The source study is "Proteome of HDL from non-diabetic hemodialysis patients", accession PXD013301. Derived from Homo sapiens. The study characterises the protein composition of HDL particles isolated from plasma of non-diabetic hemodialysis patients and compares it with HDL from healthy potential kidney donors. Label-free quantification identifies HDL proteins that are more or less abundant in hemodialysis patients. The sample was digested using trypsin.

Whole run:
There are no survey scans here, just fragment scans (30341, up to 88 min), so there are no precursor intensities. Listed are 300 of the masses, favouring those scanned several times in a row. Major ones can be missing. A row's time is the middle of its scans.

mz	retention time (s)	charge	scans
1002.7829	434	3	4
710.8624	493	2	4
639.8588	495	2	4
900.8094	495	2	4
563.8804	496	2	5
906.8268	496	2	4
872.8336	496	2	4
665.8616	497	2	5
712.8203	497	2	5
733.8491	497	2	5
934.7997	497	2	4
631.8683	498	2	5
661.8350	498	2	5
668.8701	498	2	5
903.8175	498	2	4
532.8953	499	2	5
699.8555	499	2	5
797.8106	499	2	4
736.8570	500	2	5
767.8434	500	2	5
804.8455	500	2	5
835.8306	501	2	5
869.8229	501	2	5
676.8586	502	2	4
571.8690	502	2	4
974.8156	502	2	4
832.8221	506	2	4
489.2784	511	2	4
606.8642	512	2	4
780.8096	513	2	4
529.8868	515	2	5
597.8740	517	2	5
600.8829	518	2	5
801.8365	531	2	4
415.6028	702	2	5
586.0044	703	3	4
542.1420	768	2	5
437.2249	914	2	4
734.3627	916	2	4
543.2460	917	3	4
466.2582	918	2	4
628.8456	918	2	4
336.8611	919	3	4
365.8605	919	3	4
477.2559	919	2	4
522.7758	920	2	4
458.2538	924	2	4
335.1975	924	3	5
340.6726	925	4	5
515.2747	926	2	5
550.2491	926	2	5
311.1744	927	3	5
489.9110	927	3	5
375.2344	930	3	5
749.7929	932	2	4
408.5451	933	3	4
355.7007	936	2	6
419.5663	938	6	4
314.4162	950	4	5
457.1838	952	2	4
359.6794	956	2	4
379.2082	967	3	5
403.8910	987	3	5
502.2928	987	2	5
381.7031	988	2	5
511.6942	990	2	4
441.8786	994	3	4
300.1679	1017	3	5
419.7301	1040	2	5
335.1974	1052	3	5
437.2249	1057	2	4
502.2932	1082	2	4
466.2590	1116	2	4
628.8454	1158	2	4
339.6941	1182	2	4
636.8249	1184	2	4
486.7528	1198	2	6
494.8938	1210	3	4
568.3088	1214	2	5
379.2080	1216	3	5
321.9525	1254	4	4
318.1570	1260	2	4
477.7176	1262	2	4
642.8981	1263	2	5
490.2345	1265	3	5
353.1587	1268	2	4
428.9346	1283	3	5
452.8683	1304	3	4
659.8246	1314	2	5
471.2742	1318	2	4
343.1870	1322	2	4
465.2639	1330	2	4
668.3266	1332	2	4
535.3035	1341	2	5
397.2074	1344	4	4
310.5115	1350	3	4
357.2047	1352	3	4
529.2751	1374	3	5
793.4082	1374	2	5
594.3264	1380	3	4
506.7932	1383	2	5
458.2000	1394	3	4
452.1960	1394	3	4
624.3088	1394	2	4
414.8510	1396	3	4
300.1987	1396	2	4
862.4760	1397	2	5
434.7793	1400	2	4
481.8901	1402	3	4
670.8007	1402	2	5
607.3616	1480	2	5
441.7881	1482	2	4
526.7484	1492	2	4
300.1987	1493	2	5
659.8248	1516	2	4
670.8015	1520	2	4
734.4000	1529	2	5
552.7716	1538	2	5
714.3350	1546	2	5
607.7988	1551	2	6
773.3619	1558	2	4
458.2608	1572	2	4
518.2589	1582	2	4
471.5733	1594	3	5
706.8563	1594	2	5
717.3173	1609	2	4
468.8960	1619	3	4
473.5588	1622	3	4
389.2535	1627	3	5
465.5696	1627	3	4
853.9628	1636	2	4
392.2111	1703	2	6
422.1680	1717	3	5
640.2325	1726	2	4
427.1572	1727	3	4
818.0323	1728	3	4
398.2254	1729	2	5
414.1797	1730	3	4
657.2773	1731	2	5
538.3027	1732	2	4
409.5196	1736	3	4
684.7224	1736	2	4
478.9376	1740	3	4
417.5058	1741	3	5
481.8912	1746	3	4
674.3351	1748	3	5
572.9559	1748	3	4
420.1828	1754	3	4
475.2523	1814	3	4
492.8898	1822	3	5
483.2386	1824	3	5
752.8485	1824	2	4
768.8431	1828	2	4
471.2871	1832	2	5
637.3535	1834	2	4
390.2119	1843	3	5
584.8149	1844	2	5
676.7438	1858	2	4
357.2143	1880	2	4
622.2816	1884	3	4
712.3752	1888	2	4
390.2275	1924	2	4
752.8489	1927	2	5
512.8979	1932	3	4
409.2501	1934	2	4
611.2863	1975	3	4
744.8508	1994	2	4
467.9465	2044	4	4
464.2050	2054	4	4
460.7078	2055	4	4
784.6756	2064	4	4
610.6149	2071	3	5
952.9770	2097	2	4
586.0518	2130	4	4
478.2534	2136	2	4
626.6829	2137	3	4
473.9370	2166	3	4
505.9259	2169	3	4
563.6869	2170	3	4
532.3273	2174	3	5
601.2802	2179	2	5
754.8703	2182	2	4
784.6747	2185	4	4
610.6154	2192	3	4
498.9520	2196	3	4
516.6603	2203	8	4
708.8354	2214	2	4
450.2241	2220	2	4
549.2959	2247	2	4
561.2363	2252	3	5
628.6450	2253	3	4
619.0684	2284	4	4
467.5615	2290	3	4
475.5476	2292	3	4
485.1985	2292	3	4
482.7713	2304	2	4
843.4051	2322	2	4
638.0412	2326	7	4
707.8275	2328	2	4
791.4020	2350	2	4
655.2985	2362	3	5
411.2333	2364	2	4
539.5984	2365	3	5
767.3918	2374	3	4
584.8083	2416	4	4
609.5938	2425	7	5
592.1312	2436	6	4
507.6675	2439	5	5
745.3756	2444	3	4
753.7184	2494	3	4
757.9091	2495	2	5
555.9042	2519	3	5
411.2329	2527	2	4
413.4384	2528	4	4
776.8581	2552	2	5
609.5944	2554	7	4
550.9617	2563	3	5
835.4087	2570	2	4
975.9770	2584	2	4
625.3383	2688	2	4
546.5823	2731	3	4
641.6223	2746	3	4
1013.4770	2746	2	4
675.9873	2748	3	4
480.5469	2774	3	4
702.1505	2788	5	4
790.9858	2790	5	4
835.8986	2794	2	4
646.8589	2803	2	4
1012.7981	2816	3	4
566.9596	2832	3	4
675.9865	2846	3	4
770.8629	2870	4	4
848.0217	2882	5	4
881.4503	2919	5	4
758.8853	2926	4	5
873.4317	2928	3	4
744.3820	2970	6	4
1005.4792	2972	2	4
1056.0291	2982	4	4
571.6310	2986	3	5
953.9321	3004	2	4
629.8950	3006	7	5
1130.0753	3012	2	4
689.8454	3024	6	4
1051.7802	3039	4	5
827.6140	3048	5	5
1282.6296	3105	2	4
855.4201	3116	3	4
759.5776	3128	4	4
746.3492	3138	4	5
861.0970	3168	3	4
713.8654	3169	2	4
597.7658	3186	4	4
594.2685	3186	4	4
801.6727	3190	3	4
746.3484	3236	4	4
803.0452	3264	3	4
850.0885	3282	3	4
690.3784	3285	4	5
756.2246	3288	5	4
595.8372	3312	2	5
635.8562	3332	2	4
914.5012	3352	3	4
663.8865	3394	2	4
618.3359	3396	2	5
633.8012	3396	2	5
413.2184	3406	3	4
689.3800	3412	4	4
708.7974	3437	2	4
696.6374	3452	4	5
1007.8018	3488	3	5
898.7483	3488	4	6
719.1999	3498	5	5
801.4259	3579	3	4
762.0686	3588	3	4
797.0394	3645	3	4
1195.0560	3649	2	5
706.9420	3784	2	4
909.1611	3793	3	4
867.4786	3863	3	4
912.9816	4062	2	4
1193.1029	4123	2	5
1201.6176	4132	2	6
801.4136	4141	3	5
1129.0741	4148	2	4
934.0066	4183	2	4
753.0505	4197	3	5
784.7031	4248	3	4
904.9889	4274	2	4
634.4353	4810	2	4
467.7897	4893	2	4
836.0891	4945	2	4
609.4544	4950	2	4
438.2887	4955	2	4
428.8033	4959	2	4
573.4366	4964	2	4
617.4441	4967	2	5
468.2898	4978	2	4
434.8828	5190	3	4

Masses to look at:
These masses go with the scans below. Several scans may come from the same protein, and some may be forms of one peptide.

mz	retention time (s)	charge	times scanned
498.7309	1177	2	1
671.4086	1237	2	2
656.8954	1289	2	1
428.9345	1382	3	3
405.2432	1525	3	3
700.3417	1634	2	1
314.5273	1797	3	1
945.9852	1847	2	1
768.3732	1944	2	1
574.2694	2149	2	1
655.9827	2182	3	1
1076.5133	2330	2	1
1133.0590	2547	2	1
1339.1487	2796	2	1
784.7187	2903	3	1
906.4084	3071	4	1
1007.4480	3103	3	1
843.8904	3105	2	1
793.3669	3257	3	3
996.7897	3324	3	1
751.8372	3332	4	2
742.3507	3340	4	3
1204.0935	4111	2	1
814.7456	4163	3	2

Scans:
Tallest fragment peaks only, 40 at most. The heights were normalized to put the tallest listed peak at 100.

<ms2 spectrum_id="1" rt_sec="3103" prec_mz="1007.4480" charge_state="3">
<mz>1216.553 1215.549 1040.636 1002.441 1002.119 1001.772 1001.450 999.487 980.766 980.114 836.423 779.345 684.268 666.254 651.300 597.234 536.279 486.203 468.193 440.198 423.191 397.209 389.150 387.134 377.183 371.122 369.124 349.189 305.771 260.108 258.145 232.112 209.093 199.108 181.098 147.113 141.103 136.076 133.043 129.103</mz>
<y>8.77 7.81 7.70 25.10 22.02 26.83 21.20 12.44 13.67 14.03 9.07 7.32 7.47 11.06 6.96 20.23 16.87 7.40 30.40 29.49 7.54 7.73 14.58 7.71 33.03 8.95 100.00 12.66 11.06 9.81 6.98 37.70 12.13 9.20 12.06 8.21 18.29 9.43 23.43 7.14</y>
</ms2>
Top hit: EPC[Carbamidomethyl]VESLVSQYFQTVTDYGKDLM[Oxidation]EK + a potassium ion in place of a proton (+37.956 Da) (site open), 0.40; alternatively anything else, 0.60
Fragment assignments:
y1-H2O 129.103
immonium C(cam) 133.043
immonium Y 136.076
y1 147.113
a2 199.108
b2-H2O 209.093
C[Carbamidomethyl]V-CO internal 232.112
y2-H2O 258.145
C[Carbamidomethyl]V internal 260.108
YGK internal 349.189
b3-H2O 369.124
FQT internal 377.183
b3 387.134
C[Carbamidomethyl]VE internal 389.150
y3 423.191
b4-H2O 468.193
b4 486.203
y4 536.279
b5-H2O 597.234
y5 651.300
b6-H2O 684.268
y7 836.423
y8 999.487
b9 1001.450
precursor-NH3+++ 1001.772

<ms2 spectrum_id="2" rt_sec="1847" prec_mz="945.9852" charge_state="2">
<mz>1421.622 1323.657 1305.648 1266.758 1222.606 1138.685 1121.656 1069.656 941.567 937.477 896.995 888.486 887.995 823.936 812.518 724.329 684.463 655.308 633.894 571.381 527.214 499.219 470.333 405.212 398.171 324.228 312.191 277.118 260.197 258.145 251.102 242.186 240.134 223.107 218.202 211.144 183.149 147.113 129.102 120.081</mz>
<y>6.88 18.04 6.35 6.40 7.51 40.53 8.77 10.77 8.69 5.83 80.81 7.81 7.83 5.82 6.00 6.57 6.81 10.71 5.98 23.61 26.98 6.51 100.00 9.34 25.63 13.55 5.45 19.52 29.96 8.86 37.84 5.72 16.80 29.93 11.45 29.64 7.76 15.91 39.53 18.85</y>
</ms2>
Top hit: SYFEKS[Phospho]KEQLTPLIK, 0.98
Fragment assignments:
immonium F 120.081
y1-H2O 129.102
y1 147.113
PL-CO internal 183.149
PL internal 211.144
a2 223.107
EK-H2O internal 240.134
y2-H2O 242.186
b2 251.102
EK internal 258.145
y2 260.197
FE internal 277.118
LTP internal 312.191
PLI internal 324.228
b3 398.171
FEK internal 405.212
y4 470.333
a4 499.219
b4 527.214
y5 571.381
y11-H3PO4++ 633.894
b5 655.308
y6 684.463
b6-H3PO4 724.329
y7 812.518
b14-H3PO4++ 823.936
precursor-H3PO4++ 896.995
precursor-NH3++ 937.477
y8 941.567
y9 1069.656
y10-H3PO4 1138.685
b10-H3PO4 1222.606
b11-H3PO4 1323.657
b11 1421.622

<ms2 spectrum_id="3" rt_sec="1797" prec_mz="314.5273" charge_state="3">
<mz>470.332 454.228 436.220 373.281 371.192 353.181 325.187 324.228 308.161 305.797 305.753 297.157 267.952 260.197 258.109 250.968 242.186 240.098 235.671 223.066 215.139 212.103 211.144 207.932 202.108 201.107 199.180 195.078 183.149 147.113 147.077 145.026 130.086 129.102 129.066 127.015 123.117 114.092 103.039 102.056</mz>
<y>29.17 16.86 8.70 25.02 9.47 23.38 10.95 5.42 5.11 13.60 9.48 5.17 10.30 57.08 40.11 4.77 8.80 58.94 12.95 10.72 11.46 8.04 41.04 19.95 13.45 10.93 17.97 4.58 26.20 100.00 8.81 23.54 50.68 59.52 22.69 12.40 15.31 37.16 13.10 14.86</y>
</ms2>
Compared with scan 2, this peptide measures about 949.40 Da lighter. Shared peaks include scan 2's y1, y2 and y4.
Top hit: EQLTPLIK, 0.99
Fragment assignments:
a1 102.056
y1-H2O 129.102
y1-NH3 130.086
y1 147.113
PL-CO internal 183.149
PL internal 211.144
LT internal 215.139
y4++ 235.671
b2-H2O 240.098
y2-H2O 242.186
b2 258.109
y2 260.197
PLI internal 324.228
b3-H2O 353.181
b3 371.192
y3 373.281
b4-H2O 454.228
y4 470.332

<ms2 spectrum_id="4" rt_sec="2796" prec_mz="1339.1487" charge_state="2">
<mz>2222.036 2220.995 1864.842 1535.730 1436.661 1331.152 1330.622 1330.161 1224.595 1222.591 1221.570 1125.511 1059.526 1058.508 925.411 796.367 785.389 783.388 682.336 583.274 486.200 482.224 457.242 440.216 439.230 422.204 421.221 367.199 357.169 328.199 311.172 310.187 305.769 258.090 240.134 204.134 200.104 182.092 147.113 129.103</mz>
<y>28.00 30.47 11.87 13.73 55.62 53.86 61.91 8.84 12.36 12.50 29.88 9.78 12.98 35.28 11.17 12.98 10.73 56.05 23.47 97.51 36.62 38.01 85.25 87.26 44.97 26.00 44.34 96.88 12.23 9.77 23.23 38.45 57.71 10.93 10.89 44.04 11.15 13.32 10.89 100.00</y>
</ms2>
Top hit: QAKEPC[Carbamidomethyl]VESLVSQYFQTVTDYGK, 0.99
Fragment assignments:
y1-H2O 129.103
y1 147.113
b2-H2O 182.092
b2 200.104
y2 204.134
PC[Carbamidomethyl] internal 258.090
b3-H2O 310.187
b3-NH3 311.172
b3 328.199
y3 367.199
b4-H2O 439.230
b4-NH3 440.216
b4 457.242
y4 482.224
EPC[Carbamidomethyl]V internal 486.200
y5 583.274
y6 682.336
y7 783.388
b7-NH3 796.367
b8-NH3 925.411
y9 1058.508
b10-NH3 1125.511
y10 1221.570
b11-NH3 1224.595
precursor-H2O++ 1330.161
precursor-NH3++ 1330.622
y12 1436.661
y13 1535.730

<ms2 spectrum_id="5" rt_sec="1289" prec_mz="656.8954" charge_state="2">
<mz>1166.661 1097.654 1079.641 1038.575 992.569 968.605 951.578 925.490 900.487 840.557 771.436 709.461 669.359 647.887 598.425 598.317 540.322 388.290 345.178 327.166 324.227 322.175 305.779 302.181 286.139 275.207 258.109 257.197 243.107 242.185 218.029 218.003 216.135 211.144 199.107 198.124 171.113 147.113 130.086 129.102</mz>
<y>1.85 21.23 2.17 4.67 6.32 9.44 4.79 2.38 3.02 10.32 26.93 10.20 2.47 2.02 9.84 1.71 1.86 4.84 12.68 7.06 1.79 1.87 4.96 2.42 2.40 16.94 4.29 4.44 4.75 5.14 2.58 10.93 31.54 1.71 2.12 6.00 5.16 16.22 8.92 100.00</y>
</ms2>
Top hit: SKEQLT[Formyl]PLIKK, 0.90
Fragment assignments:
y1-H2O 129.102
y1-NH3 130.086
y1 147.113
b2-H2O 198.124
b2-NH3 199.107
PL internal 211.144
b2 216.135
IK internal 242.185
y2-H2O 257.197
EQ internal 258.109
y2 275.207
PLI internal 324.227
b3-H2O 327.166
b3 345.178
y3 388.290
y9-H2O++ 540.322
y5 598.425
precursor-H2O++ 647.887
y6-H2O 709.461
y7 840.557
b8 925.490
y8-NH3 951.578
y8 968.605
b9 1038.575
y9-H2O 1079.641
y9 1097.654
b10 1166.661

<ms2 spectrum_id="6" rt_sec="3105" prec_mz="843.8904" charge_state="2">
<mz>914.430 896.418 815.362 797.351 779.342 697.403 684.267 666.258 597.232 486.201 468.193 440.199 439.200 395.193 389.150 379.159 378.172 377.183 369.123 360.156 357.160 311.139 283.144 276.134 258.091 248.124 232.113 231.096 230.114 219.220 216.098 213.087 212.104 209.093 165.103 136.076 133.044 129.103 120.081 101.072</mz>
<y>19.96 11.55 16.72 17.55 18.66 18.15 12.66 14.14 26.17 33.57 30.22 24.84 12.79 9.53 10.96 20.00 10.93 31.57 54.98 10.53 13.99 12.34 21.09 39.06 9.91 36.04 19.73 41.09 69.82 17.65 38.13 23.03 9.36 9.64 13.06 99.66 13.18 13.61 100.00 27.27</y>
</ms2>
Top hit: EPC[Carbamidomethyl]VESLVSQYFQT, 0.90
Fragment assignments:
immonium Q 101.072
immonium F 120.081
immonium C(cam) 133.044
immonium Y 136.076
b2-H2O 209.093
SQ internal 216.098
y2-H2O 230.114
y2-NH3 231.096
y2 248.124
PC[Carbamidomethyl] internal 258.091
FQ internal 276.134
YF-CO internal 283.144
YF internal 311.139
PC[Carbamidomethyl]V internal 357.160
b3-H2O 369.123
y3-H2O 377.183
SQY internal 379.159
C[Carbamidomethyl]VE internal 389.150
y3 395.193
QYF internal 439.200
b4-H2O 468.193
b4 486.201
b5-H2O 597.232
b6-H2O 684.267
b7-H2O 797.351
b7 815.362
b8-H2O 896.418
b8 914.430

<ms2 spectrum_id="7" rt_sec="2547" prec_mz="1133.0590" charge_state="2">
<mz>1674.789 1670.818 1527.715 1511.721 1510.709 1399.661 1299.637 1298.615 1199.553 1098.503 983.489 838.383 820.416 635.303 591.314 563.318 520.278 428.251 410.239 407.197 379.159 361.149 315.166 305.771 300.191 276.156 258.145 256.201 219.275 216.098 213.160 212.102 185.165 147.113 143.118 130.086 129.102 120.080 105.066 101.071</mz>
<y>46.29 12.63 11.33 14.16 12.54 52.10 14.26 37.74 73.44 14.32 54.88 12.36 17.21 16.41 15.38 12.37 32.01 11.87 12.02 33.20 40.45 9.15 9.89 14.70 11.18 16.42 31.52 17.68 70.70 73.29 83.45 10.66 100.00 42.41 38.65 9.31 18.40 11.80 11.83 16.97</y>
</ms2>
Top hit: LVSQYFQTVTDYGKDLMEK, 0.99
Fragment assignments:
immonium Q 101.071
immonium F 120.080
y1-H2O 129.102
y1-NH3 130.086
y1 147.113
a2 185.165
b2 213.160
SQ internal 216.098
y2-H2O 258.145
y2 276.156
b3 300.191
VSQ internal 315.166
SQY-H2O internal 361.149
SQY internal 379.159
y3 407.197
b4-H2O 410.239
b4 428.251
y4 520.278
a5 563.318
b5 591.314
y5 635.303
y7 820.416
y8 983.489
y9 1098.503
y10 1199.553
y11 1298.615
y12 1399.661
y13-NH3 1510.709
y13-NH3 13C 1511.721
y13 1527.715
y14 1674.789

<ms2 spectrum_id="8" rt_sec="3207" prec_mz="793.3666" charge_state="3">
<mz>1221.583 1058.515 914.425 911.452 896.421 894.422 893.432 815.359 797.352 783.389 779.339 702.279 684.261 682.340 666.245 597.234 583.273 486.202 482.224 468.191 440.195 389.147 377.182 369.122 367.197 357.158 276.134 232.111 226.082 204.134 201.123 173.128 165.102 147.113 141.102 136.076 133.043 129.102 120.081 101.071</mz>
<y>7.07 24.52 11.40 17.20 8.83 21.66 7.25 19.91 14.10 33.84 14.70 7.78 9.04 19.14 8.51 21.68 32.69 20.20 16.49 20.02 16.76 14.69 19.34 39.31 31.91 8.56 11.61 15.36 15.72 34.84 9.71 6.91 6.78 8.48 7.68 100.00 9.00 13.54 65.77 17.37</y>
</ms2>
Compared with scan 4, this peptide measures about 299.20 Da lighter. Shared peaks include scan 4's y2, y3, y4, y5, y6, y7, y9 and y10.
Top hit: EPC[Carbamidomethyl]VESLVS[Formyl]QYFQTVTDYGK, 0.90
Fragment assignments:
immonium Q 101.071
immonium F 120.081
y1-H2O 129.102
immonium C(cam) 133.043
immonium Y 136.076
y1 147.113
SL-CO internal 173.128
SL internal 201.123
y2 204.134
FQ internal 276.134
PC[Carbamidomethyl]V internal 357.158
y3 367.197
b3-H2O 369.122
FQT internal 377.182
C[Carbamidomethyl]VE internal 389.147
b4-H2O 468.191
y4 482.224
b4 486.202
y5 583.273
b5-H2O 597.234
y6 682.340
b6-H2O 684.261
b6 702.279
y7 783.389
b7-H2O 797.352
b7 815.359
y8-H2O 893.432
y8-NH3 894.422
b8-H2O 896.421
y8 911.452
b8 914.425
y9 1058.515
y10 1221.583

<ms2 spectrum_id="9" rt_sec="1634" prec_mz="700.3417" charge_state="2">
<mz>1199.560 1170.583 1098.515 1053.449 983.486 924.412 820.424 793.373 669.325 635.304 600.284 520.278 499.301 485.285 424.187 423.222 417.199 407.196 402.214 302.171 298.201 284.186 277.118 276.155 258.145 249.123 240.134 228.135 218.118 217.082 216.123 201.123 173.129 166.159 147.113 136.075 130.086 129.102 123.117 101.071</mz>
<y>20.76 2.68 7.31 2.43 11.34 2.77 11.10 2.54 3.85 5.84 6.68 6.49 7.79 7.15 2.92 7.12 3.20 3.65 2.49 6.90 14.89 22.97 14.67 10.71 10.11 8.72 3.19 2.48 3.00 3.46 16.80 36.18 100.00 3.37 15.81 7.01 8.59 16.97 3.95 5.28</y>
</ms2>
Against scan 7, the neutral mass is about 865.43 Da lighter. Shared peaks include that scan's y2, y3, y4, y5, y7, y8, y9 and y10.
Top hit: TVTDYGKDLMEK, 0.99
Fragment assignments:
y1-H2O 129.102
y1-NH3 130.086
immonium Y 136.075
y1 147.113
a2 173.129
b2 201.123
TD internal 217.082
y2-H2O 258.145
y2 276.155
b3 302.171
y3 407.196
b4 417.199
y4 520.278
y10++ 600.284
y5 635.304
y7 820.424
y8 983.486
y9 1098.515
y10 1199.560

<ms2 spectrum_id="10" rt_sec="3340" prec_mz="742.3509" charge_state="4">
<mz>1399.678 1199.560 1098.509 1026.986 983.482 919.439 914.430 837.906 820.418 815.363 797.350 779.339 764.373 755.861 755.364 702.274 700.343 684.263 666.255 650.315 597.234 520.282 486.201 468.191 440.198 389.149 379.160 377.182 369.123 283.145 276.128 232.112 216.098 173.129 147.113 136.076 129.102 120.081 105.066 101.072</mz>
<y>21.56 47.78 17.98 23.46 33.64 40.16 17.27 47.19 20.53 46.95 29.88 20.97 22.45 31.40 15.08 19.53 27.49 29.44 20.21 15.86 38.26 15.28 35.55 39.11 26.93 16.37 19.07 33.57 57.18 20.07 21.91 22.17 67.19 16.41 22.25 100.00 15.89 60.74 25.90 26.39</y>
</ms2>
Against scan 7, the neutral mass is about 701.27 Da heavier. Shared peaks include scan 7's y1, y4, y7, y8, y9, y10 and y12. Moved by the same mass: scan 7's b2 to 914.430 (b8 here).
Top hit: EPC[Carbamidomethyl]VESLVSQYFQTVTDYGKDLMEK, 0.99
Fragment assignments:
immonium Q 101.072
immonium F 120.081
y1-H2O 129.102
immonium Y 136.076
y1 147.113
SQ internal 216.098
b3-H2O 369.123
FQT internal 377.182
SQY internal 379.160
C[Carbamidomethyl]VE internal 389.149
b4-H2O 468.191
b4 486.201
y4 520.282
b5-H2O 597.234
b6-H2O 684.263
y12++ 700.343
b6 702.274
y13-H2O++ 755.364
y13-NH3++ 755.861
y13++ 764.373
b7-H2O 797.350
b7 815.363
y7 820.418
y14++ 837.906
b8 914.430
y15++ 919.439
y8 983.482
y17++ 1026.986
y9 1098.509
y10 1199.560
y12 1399.678

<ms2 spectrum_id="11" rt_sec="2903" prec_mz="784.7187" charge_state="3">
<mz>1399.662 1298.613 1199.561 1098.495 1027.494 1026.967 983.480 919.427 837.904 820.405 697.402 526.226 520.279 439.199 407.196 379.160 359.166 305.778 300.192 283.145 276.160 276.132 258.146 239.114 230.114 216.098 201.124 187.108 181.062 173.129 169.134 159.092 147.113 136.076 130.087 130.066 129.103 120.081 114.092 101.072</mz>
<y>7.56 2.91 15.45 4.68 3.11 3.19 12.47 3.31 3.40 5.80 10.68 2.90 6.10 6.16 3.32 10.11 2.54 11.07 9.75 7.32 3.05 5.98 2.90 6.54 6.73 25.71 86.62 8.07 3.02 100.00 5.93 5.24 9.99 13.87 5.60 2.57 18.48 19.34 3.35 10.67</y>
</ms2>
Relative to scan 7, this peptide measures about 87.03 Da heavier. Shared peaks include that scan's y2, y3, y4, y8, y9, y10, y11 and y12. Shifted by that mass: that scan's b2 to 300.192 (b3 here).
Top hit: SLVSQYFQTVTDYGKDLMEK, 0.99
Fragment assignments:
immonium Q 101.072
immonium F 120.081
y1-H2O 129.103
y2-NH3++ 130.066
y1-NH3 130.087
immonium Y 136.076
y1 147.113
a2 173.129
VS internal 187.108
b2 201.124
SQ internal 216.098
QT internal 230.114
y2-H2O 258.146
FQ internal 276.132
y2 276.160
b3 300.192
SQY internal 379.160
y3 407.196
QYF internal 439.199
y4 520.279
SQYF internal 526.226
y14++ 837.904
y15++ 919.427
y8 983.480
y17++ 1026.967
y9 1098.495
y10 1199.561
y11 1298.613
y12 1399.662

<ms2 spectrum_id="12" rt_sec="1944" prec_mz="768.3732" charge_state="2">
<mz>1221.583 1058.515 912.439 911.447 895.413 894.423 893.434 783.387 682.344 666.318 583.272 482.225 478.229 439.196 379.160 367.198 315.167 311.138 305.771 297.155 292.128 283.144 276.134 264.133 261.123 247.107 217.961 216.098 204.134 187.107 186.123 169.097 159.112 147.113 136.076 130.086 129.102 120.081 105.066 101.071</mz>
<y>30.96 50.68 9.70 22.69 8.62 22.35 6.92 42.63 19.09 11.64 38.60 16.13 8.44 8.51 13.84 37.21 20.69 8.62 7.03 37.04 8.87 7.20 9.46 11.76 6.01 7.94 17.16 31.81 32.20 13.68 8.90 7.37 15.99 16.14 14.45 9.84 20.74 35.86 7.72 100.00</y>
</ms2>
Against scan 4, this peptide measures about 1141.55 Da lighter. Shared peaks include scan 4's y2, y3, y4, y5, y6, y7, y9 and y10.
Top hit: VSQYFQTVTDYGK, 0.99
Fragment assignments:
immonium Q 101.071
immonium F 120.081
y1-H2O 129.102
y1-NH3 130.086
immonium Y 136.076
y1 147.113
a2 159.112
b2-H2O 169.097
y2-H2O 186.123
b2 187.107
y2 204.134
SQ internal 216.098
QY-CO internal 264.133
FQ internal 276.134
YF-CO internal 283.144
QY internal 292.128
b3-H2O 297.155
YF internal 311.138
b3 315.167
y3 367.198
SQY internal 379.160
QYF internal 439.196
b4 478.229
y4 482.225
y5 583.272
y11-H2O++ 666.318
y6 682.344
y7 783.387
y8-H2O 893.434
y8-NH3 894.423
y8 911.447
y9 1058.515
y10 1221.583

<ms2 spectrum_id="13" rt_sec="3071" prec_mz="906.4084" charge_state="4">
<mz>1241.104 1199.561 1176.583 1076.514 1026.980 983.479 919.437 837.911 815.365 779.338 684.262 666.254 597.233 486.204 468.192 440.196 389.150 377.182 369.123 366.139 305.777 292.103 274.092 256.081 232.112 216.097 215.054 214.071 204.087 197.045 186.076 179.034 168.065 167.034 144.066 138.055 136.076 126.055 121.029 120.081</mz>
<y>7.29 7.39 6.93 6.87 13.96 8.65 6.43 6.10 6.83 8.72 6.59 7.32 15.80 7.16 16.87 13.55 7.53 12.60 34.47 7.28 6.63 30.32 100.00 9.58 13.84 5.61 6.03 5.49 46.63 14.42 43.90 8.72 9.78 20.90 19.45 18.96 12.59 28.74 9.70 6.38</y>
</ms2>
Top hit: unidentified

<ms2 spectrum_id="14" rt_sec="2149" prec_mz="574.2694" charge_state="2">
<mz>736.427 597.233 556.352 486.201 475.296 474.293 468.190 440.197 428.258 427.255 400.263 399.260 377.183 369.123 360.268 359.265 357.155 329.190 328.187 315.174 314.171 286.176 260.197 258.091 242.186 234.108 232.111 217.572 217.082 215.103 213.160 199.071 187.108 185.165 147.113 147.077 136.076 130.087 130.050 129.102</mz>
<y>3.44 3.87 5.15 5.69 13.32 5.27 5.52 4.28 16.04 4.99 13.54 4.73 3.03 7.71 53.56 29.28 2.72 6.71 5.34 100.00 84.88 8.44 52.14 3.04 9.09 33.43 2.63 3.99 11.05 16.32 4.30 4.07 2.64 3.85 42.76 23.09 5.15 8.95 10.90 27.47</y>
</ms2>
Top hit: EPC[Carbamidomethyl]VESLVSQ, 0.80; alternatively anything else, 0.20
Fragment assignments:
y1-NH3 130.050
y1 147.077
y2-NH3 217.082
y2 234.108
b3-H2O 369.123
y4-H2O 428.258
b4-H2O 468.190
b4 486.201
b5-H2O 597.233

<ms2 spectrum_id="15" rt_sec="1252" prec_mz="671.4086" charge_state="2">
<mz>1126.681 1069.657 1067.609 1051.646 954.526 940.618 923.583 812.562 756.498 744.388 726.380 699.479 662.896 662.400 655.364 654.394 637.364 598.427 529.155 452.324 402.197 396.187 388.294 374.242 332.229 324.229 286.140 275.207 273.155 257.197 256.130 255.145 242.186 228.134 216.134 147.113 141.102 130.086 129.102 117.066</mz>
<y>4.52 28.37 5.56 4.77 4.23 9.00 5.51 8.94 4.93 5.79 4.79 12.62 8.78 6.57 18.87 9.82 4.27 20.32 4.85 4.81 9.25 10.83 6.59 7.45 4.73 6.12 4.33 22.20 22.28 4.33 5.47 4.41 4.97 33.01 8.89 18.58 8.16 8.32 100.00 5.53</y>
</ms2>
Top hit: [Carbamidomethyl]-SKEQLTPLIKK, 0.35; alternatively SK[Carbamidomethyl]EQLTPLIKK, 0.35; alternatively anything else, 0.30
Positional isomers that this scan does not fully resolve.
Fragment assignments for the first candidate:
a1 117.066
y1-H2O 129.102
y1-NH3 130.086
y1 147.113
IK internal 242.186
b2-H2O 255.145
b2-NH3 256.130
y2-H2O 257.197
b2 273.155
y2 275.207
PLI internal 324.229
y3 388.294
b3 402.197
PLIK internal 452.324
y5 598.427
precursor-H2O++ 662.400
precursor-NH3++ 662.896
y6 699.479
b6-H2O 726.380
b6 744.388
y7 812.562
y8 940.618
b8 954.526
y9-H2O 1051.646
b9 1067.609
y9 1069.657

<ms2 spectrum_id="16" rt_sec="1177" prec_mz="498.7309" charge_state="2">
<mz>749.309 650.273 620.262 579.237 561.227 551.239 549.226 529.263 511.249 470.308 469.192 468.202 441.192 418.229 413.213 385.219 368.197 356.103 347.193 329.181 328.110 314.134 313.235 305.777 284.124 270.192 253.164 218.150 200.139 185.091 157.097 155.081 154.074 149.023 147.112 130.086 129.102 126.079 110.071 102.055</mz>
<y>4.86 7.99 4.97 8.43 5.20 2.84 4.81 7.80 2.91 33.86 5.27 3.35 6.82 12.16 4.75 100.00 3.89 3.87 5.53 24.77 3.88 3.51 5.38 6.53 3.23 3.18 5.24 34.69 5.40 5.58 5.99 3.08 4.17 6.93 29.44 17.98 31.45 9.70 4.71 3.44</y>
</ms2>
Top hit: unidentified

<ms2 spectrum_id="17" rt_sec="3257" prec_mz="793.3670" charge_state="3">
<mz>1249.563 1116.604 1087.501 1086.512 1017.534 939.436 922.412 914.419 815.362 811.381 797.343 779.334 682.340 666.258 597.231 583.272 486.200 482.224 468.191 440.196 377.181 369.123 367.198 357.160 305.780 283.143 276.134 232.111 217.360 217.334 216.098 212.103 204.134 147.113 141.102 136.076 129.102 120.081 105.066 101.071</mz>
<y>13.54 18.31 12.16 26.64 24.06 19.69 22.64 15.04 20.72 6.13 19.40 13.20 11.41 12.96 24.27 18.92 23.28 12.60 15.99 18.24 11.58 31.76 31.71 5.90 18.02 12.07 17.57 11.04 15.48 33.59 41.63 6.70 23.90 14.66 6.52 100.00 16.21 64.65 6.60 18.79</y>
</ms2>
Same precursor as scan 8. A modification may sit on another residue here, which would move the fragments between the two sites. Recurring here: scan 8's b7, b8, y1, y2, y3, y4, y5 and y6.
Top hit: EPC[Carbamidomethyl]VESLVSQYFQT[Formyl]VTDYGK, 0.90
Fragment assignments:
immonium Q 101.071
immonium F 120.081
y1-H2O 129.102
immonium Y 136.076
y1 147.113
y2 204.134
SQ internal 216.098
FQ internal 276.134
PC[Carbamidomethyl]V internal 357.160
y3 367.198
b3-H2O 369.123
b4-H2O 468.191
y4 482.224
b4 486.200
y5 583.272
b5-H2O 597.231
y6 682.340
b7-H2O 797.343
y7 811.381
b7 815.362
b8 914.419
y8-NH3 922.412
y8 939.436
y9 1086.512
y10 1249.563

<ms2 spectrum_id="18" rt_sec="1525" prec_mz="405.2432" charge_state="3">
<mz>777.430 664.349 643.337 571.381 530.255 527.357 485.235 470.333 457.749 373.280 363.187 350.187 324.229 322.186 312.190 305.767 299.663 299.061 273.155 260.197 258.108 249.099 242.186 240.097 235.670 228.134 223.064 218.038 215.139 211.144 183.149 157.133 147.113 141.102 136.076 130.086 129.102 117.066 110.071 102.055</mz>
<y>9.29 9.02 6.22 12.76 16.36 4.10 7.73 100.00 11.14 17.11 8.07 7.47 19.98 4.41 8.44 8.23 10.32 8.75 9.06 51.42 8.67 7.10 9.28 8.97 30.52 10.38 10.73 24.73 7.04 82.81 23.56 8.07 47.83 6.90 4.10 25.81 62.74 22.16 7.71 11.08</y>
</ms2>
Compared with scan 3, the neutral mass is about 272.15 Da heavier. Shared peaks include scan 3's y1, y2, y3, y4 and y4++. Shifted by that mass: that scan's b2 to 530.255 (b4 here), b3 to 643.337 (b5 here).
Top hit: [Carbamidomethyl]-SKEQLTPLIK, 0.55; alternatively SK[Carbamidomethyl]EQLTPLIK, 0.15; alternatively anything else, 0.30
Positional isomers that this scan does not fully resolve.
Fragment assignments for the first candidate:
immonium E 102.055
a1 117.066
y1-H2O 129.102
y1-NH3 130.086
y1 147.113
PL-CO internal 183.149
PL internal 211.144
LT internal 215.139
y4++ 235.670
EQ-H2O internal 240.097
y2-H2O 242.186
EQ internal 258.108
y2 260.197
b2 273.155
LTP internal 312.190
PLI internal 324.229
y3 373.280
y4 470.333
b4 530.255
y5 571.381
b5 643.337

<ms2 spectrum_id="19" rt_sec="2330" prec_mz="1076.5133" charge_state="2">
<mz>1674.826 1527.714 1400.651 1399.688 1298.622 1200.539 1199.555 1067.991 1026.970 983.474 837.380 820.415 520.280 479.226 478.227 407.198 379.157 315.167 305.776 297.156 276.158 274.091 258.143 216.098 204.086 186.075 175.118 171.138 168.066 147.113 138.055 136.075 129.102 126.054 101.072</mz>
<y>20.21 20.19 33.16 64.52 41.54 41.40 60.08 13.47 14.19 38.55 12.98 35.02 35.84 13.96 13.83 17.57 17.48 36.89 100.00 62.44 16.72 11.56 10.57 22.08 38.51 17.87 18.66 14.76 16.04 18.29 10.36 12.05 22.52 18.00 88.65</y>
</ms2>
Relative to scan 7, the neutral mass is about 113.09 Da lighter. The peaks in common include scan 7's y3, y4, y7, y8, y10, y11, y12 and y13. Shifted by that mass: that scan's b4 to 315.167 (b3 here), b5 to 478.227 (b4 here).
Top hit: VSQYFQTVTDYGKDLMEK, 0.99
Fragment assignments:
immonium Q 101.072
y1-H2O 129.102
immonium Y 136.075
y1 147.113
SQ internal 216.098
y2-H2O 258.143
y2 276.158
b3-H2O 297.156
b3 315.167
y3 407.198
b4 478.227
y4 520.280
y7 820.415
b7-NH3 837.380
y8 983.474
y17++ 1026.970
precursor-NH3++ 1067.991
y10 1199.555
y11 1298.622
y12 1399.688
y13 1527.714
y14 1674.826

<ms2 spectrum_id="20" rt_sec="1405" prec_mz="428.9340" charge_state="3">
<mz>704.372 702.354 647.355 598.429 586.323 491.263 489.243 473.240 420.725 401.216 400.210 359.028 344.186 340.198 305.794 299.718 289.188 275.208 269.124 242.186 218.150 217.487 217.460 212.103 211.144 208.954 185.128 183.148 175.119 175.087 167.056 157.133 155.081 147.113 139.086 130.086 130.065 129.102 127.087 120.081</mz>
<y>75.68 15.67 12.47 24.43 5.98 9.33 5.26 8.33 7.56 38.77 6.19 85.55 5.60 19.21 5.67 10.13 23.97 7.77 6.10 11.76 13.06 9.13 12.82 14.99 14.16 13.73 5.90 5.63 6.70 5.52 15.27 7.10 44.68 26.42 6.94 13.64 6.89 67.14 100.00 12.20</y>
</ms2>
Relative to scan 5, this peptide measures about 28.00 Da lighter. Shared peaks include scan 5's y1, y2 and y5.
Top hit: SKEQLTPLIKK, 0.90
Fragment assignments:
y1-H2O 129.102
y1-NH3 130.086
y1 147.113
y2 275.208
y5++ 299.718
b6++ 344.186
b4 473.240
b5 586.323
y5 598.429

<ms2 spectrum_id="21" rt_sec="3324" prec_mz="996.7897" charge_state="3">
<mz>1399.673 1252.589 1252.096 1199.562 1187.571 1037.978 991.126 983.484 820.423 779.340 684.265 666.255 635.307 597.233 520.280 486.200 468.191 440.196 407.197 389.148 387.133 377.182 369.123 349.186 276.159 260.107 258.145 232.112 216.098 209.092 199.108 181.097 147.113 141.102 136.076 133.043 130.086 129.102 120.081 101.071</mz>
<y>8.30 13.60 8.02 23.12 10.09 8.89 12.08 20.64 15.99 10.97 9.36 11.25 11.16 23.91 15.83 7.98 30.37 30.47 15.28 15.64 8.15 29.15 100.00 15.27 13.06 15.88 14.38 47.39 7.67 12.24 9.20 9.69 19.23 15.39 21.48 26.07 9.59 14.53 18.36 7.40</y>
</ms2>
Top hit: unknown

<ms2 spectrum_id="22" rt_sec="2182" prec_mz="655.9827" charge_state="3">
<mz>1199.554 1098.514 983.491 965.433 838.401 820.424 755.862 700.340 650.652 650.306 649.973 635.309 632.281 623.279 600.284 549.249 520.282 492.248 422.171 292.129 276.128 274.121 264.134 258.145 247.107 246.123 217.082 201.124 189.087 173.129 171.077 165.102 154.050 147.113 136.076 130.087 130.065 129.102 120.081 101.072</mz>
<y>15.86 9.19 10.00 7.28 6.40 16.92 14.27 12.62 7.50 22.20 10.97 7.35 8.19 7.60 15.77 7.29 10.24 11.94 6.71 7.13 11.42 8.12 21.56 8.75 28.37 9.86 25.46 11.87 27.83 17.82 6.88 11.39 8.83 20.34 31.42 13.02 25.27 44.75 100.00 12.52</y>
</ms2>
Relative to scan 19, this peptide measures about 186.09 Da lighter. Recurring here: scan 19's y1, y4, y7, y8 and y10.
Top hit: QYFQTVTDYGKDLMEK, 0.99
Fragment assignments:
a1 101.072
immonium F 120.081
y1-H2O 129.102
y1-NH3 130.087
immonium Y 136.076
y1 147.113
TV-CO internal 173.129
TD-CO internal 189.087
TV internal 201.124
TD internal 217.082
y2-H2O 258.145
a2 264.134
b2-H2O 274.121
b2 292.129
b3-NH3 422.171
y8++ 492.248
y4 520.282
b4-H2O 549.249
y10++ 600.284
y5 635.309
precursor-H2O+++ 649.973
precursor-NH3+++ 650.306
y12++ 700.340
y13-NH3++ 755.862
y7 820.424
b8-H2O 965.433
y8 983.491
y9 1098.514
y10 1199.554

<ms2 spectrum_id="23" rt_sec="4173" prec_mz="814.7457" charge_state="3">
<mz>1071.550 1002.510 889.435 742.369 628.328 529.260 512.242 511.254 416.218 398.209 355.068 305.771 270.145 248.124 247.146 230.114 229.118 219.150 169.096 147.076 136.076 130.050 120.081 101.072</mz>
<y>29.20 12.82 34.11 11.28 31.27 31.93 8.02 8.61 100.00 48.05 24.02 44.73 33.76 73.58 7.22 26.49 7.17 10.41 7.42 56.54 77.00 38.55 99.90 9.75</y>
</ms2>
Top hit: AGTE[Carbamidomethyl]LVNFLSYFVELGTQPATQ, 0.30; alternatively [Carbamidomethyl]-AGTELVNFLSYFVELGTQPATQ, 0.10; alternatively anything else, 0.60
Positional isomers that this scan does not fully resolve.
Fragment assignments for the first candidate:
a2 101.072
immonium F 120.081
y1-NH3 130.050
immonium Y 136.076
y1 147.076
PA internal 169.096
FV-CO internal 219.150
VE internal 229.118
b3 230.114
FV internal 247.146
y2 248.124
PAT internal 270.145
y4-H2O 398.209
y4 416.218
b5-H2O 511.254
b5 529.260
b6 628.328
b7 742.369
b8 889.435
b9 1002.510
b10-H2O 1071.550

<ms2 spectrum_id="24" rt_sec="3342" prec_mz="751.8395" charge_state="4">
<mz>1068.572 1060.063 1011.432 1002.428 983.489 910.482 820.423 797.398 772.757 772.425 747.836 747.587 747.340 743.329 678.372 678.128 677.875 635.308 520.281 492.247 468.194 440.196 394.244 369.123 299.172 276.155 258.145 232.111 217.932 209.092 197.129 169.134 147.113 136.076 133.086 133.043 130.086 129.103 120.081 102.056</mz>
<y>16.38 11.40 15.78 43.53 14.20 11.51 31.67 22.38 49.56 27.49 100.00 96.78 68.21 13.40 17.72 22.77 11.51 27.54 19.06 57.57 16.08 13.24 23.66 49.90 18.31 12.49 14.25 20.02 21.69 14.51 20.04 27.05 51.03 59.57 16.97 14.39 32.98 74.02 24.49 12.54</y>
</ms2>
Top hit: EPC[Carbamidomethyl]VESLVSQYFQTVTDYGKDLMEK plus a potassium ion in place of a proton (+37.956 Da), site not determined, 0.40; alternatively anything else, 0.60
Fragment assignments:
a1 102.056
immonium F 120.081
y1-H2O 129.103
y1-NH3 130.086
immonium C(cam) 133.043
immonium Y 136.076
y1 147.113
b2-H2O 209.092
y2-H2O 258.145
y2 276.155
b3-H2O 369.123
b4-H2O 468.194
y8++ 492.247
y4 520.281
y5 635.308
precursor-H2O++++ 747.340
precursor-NH3++++ 747.587
precursor-NH3++++ 13C 747.836
y7 820.423
y8 983.489

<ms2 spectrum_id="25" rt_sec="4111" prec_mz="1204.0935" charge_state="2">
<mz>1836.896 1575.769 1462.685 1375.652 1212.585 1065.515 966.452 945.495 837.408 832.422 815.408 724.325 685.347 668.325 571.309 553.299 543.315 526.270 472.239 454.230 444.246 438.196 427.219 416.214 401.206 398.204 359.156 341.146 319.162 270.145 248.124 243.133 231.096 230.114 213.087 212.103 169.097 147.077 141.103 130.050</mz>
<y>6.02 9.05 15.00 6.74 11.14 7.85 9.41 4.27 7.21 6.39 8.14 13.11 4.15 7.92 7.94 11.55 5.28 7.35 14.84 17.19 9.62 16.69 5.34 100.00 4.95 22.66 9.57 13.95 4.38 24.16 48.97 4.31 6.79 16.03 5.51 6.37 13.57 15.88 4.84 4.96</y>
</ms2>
Top hit: no confident match

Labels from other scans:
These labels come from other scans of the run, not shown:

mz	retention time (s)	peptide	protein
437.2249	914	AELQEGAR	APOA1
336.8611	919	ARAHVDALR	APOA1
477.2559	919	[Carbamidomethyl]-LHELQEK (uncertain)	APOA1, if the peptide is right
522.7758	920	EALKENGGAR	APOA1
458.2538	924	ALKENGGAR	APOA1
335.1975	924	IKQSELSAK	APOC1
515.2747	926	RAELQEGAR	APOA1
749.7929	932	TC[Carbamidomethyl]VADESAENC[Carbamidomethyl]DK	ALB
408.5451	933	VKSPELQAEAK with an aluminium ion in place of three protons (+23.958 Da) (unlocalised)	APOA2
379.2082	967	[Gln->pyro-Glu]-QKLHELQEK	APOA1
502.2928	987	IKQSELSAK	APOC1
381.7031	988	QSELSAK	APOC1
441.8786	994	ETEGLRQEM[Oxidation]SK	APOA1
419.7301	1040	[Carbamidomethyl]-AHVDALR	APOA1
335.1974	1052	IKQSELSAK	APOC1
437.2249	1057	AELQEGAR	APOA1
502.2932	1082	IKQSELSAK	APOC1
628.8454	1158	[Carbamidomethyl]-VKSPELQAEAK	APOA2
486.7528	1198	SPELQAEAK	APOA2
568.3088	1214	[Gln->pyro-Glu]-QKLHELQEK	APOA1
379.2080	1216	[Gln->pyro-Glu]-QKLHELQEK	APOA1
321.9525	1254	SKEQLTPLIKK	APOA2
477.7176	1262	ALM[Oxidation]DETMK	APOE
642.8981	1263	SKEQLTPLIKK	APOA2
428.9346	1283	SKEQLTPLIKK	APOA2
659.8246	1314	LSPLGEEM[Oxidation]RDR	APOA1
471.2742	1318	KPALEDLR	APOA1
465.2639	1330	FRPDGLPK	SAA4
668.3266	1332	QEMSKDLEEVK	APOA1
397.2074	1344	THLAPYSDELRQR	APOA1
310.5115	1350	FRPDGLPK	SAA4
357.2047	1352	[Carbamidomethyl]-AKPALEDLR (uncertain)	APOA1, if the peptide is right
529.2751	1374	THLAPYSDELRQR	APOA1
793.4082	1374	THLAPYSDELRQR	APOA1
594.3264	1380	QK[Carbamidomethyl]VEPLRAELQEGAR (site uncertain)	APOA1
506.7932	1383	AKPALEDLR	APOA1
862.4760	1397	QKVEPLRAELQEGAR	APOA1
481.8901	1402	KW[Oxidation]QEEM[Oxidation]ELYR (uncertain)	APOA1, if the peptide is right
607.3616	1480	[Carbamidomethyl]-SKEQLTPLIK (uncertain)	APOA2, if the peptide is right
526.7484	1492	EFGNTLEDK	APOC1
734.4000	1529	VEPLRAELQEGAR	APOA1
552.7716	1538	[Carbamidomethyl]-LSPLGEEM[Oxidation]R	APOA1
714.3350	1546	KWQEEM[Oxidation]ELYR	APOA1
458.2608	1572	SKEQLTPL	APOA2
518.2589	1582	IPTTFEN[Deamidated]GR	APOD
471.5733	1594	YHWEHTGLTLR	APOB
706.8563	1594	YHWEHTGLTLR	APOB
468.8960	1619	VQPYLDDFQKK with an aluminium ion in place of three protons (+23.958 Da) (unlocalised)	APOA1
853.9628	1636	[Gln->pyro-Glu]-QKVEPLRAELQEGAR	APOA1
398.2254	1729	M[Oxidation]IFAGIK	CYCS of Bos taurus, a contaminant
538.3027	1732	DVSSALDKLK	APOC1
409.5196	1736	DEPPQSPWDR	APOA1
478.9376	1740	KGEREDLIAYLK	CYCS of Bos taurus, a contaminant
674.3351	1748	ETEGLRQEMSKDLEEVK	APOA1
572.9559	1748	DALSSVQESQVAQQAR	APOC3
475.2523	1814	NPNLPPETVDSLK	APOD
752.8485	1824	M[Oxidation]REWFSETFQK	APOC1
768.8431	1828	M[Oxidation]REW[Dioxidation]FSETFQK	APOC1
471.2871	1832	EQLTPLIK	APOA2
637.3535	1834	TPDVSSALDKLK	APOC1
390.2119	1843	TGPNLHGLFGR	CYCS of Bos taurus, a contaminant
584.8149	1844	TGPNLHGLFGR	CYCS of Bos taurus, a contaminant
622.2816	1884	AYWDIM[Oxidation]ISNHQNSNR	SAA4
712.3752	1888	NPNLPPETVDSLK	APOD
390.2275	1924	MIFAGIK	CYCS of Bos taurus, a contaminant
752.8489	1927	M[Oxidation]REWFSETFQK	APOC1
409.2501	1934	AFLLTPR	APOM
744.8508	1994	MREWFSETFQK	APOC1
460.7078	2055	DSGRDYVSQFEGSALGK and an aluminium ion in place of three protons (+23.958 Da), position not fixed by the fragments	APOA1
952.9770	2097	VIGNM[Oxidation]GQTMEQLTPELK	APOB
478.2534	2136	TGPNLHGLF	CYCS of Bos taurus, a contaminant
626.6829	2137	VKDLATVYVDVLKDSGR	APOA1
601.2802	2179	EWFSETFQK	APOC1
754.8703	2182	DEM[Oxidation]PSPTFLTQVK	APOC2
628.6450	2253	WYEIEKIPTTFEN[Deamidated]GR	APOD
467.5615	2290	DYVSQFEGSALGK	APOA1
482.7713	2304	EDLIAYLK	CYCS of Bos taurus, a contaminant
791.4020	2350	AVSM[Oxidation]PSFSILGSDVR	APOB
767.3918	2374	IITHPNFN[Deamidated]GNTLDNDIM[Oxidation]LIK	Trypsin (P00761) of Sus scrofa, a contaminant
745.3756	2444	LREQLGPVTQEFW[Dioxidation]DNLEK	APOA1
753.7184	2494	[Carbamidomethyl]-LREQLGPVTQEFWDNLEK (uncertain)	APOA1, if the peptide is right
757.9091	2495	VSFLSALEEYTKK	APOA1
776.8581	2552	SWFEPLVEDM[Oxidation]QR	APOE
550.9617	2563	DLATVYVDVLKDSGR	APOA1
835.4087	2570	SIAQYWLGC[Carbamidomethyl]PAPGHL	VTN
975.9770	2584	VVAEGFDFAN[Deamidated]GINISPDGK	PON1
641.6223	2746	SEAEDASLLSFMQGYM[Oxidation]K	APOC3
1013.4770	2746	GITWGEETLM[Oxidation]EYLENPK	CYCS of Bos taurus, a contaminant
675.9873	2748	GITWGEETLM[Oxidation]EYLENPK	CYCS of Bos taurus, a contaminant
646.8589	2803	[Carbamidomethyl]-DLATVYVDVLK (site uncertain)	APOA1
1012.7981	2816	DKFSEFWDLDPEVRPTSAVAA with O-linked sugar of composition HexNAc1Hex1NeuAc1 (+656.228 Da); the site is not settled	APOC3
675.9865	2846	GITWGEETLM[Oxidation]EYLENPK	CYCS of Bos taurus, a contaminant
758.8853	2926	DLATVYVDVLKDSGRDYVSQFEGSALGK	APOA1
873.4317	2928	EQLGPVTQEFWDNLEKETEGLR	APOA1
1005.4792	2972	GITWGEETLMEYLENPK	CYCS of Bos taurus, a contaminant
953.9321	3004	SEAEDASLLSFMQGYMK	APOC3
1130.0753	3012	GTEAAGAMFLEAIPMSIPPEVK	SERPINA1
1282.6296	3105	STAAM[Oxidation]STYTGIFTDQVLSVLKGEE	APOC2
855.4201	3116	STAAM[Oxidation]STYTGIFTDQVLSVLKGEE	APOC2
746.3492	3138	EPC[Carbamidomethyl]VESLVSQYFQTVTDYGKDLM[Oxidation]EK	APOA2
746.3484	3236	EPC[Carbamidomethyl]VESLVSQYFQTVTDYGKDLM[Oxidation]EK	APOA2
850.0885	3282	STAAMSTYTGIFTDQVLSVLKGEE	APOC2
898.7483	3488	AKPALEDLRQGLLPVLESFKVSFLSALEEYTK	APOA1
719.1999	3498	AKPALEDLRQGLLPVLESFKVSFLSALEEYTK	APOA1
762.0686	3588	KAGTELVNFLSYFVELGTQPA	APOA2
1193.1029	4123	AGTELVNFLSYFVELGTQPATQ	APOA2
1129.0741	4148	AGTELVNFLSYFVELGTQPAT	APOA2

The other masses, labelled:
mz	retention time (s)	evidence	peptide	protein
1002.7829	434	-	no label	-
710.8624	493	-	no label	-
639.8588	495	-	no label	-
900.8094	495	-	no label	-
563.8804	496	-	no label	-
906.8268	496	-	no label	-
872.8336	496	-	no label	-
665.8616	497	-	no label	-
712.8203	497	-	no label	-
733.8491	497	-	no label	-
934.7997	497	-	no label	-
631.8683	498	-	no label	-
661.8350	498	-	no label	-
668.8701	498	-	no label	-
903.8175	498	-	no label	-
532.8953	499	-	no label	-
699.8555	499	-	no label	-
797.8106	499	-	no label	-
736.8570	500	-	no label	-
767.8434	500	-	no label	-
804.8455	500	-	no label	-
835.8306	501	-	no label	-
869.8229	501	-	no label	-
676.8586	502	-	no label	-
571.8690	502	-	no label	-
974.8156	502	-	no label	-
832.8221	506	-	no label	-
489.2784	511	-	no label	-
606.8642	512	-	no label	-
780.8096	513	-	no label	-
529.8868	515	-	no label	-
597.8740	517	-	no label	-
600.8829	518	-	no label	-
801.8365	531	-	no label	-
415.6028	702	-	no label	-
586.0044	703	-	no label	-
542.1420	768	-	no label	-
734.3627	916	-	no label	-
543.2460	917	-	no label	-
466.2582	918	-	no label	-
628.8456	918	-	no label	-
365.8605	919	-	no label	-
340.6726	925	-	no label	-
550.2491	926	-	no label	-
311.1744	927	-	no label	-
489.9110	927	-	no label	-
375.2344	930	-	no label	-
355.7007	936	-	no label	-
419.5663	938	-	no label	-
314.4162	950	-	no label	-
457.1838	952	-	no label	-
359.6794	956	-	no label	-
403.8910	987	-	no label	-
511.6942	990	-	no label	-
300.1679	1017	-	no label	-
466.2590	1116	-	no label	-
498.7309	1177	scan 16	no label	-
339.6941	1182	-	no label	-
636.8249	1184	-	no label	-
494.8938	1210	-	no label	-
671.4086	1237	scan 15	[Carbamidomethyl]-SKEQLTPLIKK (only a guess)	APOA2, if the peptide is right
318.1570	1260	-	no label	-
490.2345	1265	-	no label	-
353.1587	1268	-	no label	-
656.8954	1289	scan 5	SKEQLT[Formyl]PLIKK	APOA2
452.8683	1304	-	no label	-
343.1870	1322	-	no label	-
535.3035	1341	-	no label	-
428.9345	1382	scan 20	SKEQLTPLIKK	APOA2
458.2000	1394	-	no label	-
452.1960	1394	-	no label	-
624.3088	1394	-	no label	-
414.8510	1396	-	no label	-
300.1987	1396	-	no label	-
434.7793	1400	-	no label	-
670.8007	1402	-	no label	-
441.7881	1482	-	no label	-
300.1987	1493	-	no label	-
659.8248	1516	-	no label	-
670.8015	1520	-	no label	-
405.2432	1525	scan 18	[Carbamidomethyl]-SKEQLTPLIK (uncertain)	APOA2, if the peptide is right
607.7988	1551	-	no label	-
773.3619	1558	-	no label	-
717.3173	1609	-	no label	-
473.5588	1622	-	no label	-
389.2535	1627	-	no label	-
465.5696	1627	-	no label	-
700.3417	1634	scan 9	TVTDYGKDLMEK	APOA2
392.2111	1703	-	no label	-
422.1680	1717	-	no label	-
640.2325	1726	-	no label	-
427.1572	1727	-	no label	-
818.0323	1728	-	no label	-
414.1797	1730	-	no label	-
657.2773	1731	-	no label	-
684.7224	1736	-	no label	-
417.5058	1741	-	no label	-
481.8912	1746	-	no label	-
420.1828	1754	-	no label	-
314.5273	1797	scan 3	EQLTPLIK	APOA2
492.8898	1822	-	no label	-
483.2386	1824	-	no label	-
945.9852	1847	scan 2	SYFEKS[Phospho]KEQLTPLIK	APOA2
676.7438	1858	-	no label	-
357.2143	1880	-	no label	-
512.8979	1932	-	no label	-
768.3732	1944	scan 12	VSQYFQTVTDYGK	APOA2
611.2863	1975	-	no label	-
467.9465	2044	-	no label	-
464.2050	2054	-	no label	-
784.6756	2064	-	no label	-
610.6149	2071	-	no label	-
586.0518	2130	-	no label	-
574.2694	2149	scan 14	EPC[Carbamidomethyl]VESLVSQ (uncertain)	APOA2, if the peptide is right
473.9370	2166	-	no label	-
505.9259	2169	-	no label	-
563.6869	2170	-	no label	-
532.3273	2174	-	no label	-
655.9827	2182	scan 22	QYFQTVTDYGKDLMEK	APOA2
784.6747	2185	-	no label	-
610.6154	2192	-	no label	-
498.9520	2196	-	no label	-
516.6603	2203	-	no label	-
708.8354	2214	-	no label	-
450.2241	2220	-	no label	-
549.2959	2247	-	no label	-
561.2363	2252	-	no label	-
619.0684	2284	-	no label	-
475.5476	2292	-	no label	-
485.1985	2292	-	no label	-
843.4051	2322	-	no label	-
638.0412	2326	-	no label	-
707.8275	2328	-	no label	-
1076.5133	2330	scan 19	VSQYFQTVTDYGKDLMEK	APOA2
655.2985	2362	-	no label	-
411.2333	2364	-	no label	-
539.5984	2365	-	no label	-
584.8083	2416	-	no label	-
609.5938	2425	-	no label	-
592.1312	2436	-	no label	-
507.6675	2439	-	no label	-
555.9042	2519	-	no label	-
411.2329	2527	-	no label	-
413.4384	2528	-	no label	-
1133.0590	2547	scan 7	LVSQYFQTVTDYGKDLMEK	APOA2
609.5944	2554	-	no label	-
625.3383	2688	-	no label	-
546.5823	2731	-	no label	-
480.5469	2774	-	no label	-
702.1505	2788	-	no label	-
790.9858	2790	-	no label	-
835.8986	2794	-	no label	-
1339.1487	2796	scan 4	QAKEPC[Carbamidomethyl]VESLVSQYFQTVTDYGK	APOA2
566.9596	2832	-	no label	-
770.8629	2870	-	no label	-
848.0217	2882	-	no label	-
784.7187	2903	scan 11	SLVSQYFQTVTDYGKDLMEK	APOA2
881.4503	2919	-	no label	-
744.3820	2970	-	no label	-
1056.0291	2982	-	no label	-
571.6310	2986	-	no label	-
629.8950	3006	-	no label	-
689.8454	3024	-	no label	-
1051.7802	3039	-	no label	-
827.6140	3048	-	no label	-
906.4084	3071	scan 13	no label	-
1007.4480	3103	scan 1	EPC[Carbamidomethyl]VESLVSQYFQTVTDYGKDLM[Oxidation]EK with a potassium ion in place of a proton (+37.956 Da) (unlocalised) (only a guess)	APOA2, if the peptide is right
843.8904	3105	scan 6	EPC[Carbamidomethyl]VESLVSQYFQT	APOA2
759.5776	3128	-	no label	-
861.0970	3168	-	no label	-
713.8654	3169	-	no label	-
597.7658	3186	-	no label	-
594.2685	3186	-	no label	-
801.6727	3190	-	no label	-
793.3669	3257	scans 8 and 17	EPC[Carbamidomethyl]VESLVSQYFQT[Formyl]VTDYGK	APOA2
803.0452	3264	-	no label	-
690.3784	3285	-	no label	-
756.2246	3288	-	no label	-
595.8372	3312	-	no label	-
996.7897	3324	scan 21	no label	-
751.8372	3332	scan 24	EPC[Carbamidomethyl]VESLVSQYFQTVTDYGKDLMEK plus a potassium ion in place of a proton (+37.956 Da), site not determined (only a guess)	APOA2, if the peptide is right
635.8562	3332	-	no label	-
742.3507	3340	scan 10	EPC[Carbamidomethyl]VESLVSQYFQTVTDYGKDLMEK	APOA2
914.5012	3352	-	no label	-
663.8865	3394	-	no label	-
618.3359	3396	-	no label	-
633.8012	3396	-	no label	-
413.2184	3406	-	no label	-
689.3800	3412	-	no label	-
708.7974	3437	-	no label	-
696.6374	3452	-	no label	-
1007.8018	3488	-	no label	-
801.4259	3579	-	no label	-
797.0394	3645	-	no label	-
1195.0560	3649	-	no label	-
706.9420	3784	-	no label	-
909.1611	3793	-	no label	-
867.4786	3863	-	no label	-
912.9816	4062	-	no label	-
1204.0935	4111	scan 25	no label	-
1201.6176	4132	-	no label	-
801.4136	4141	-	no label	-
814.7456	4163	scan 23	AGTE[Carbamidomethyl]LVNFLSYFVELGTQPATQ (only a guess)	APOA2, if the peptide is right
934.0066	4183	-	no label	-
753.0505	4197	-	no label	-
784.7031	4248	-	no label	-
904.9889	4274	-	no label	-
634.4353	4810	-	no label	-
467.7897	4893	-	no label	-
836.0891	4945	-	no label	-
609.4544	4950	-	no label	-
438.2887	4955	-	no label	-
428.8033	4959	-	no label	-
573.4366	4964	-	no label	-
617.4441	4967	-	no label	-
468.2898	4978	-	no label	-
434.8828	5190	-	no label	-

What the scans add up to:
- Scans 2, 3, 4, 5, 6, 7, 8, 9, 10, 11, 12, 17, 19, 20 and 22: 13 peptides of Apolipoprotein A-II (APOA2, P02652). These scans cover residues 24-51 and 63-78 of its 100 residues. Scans 1, 14, 15, 18, 23 and 24 may belong here too.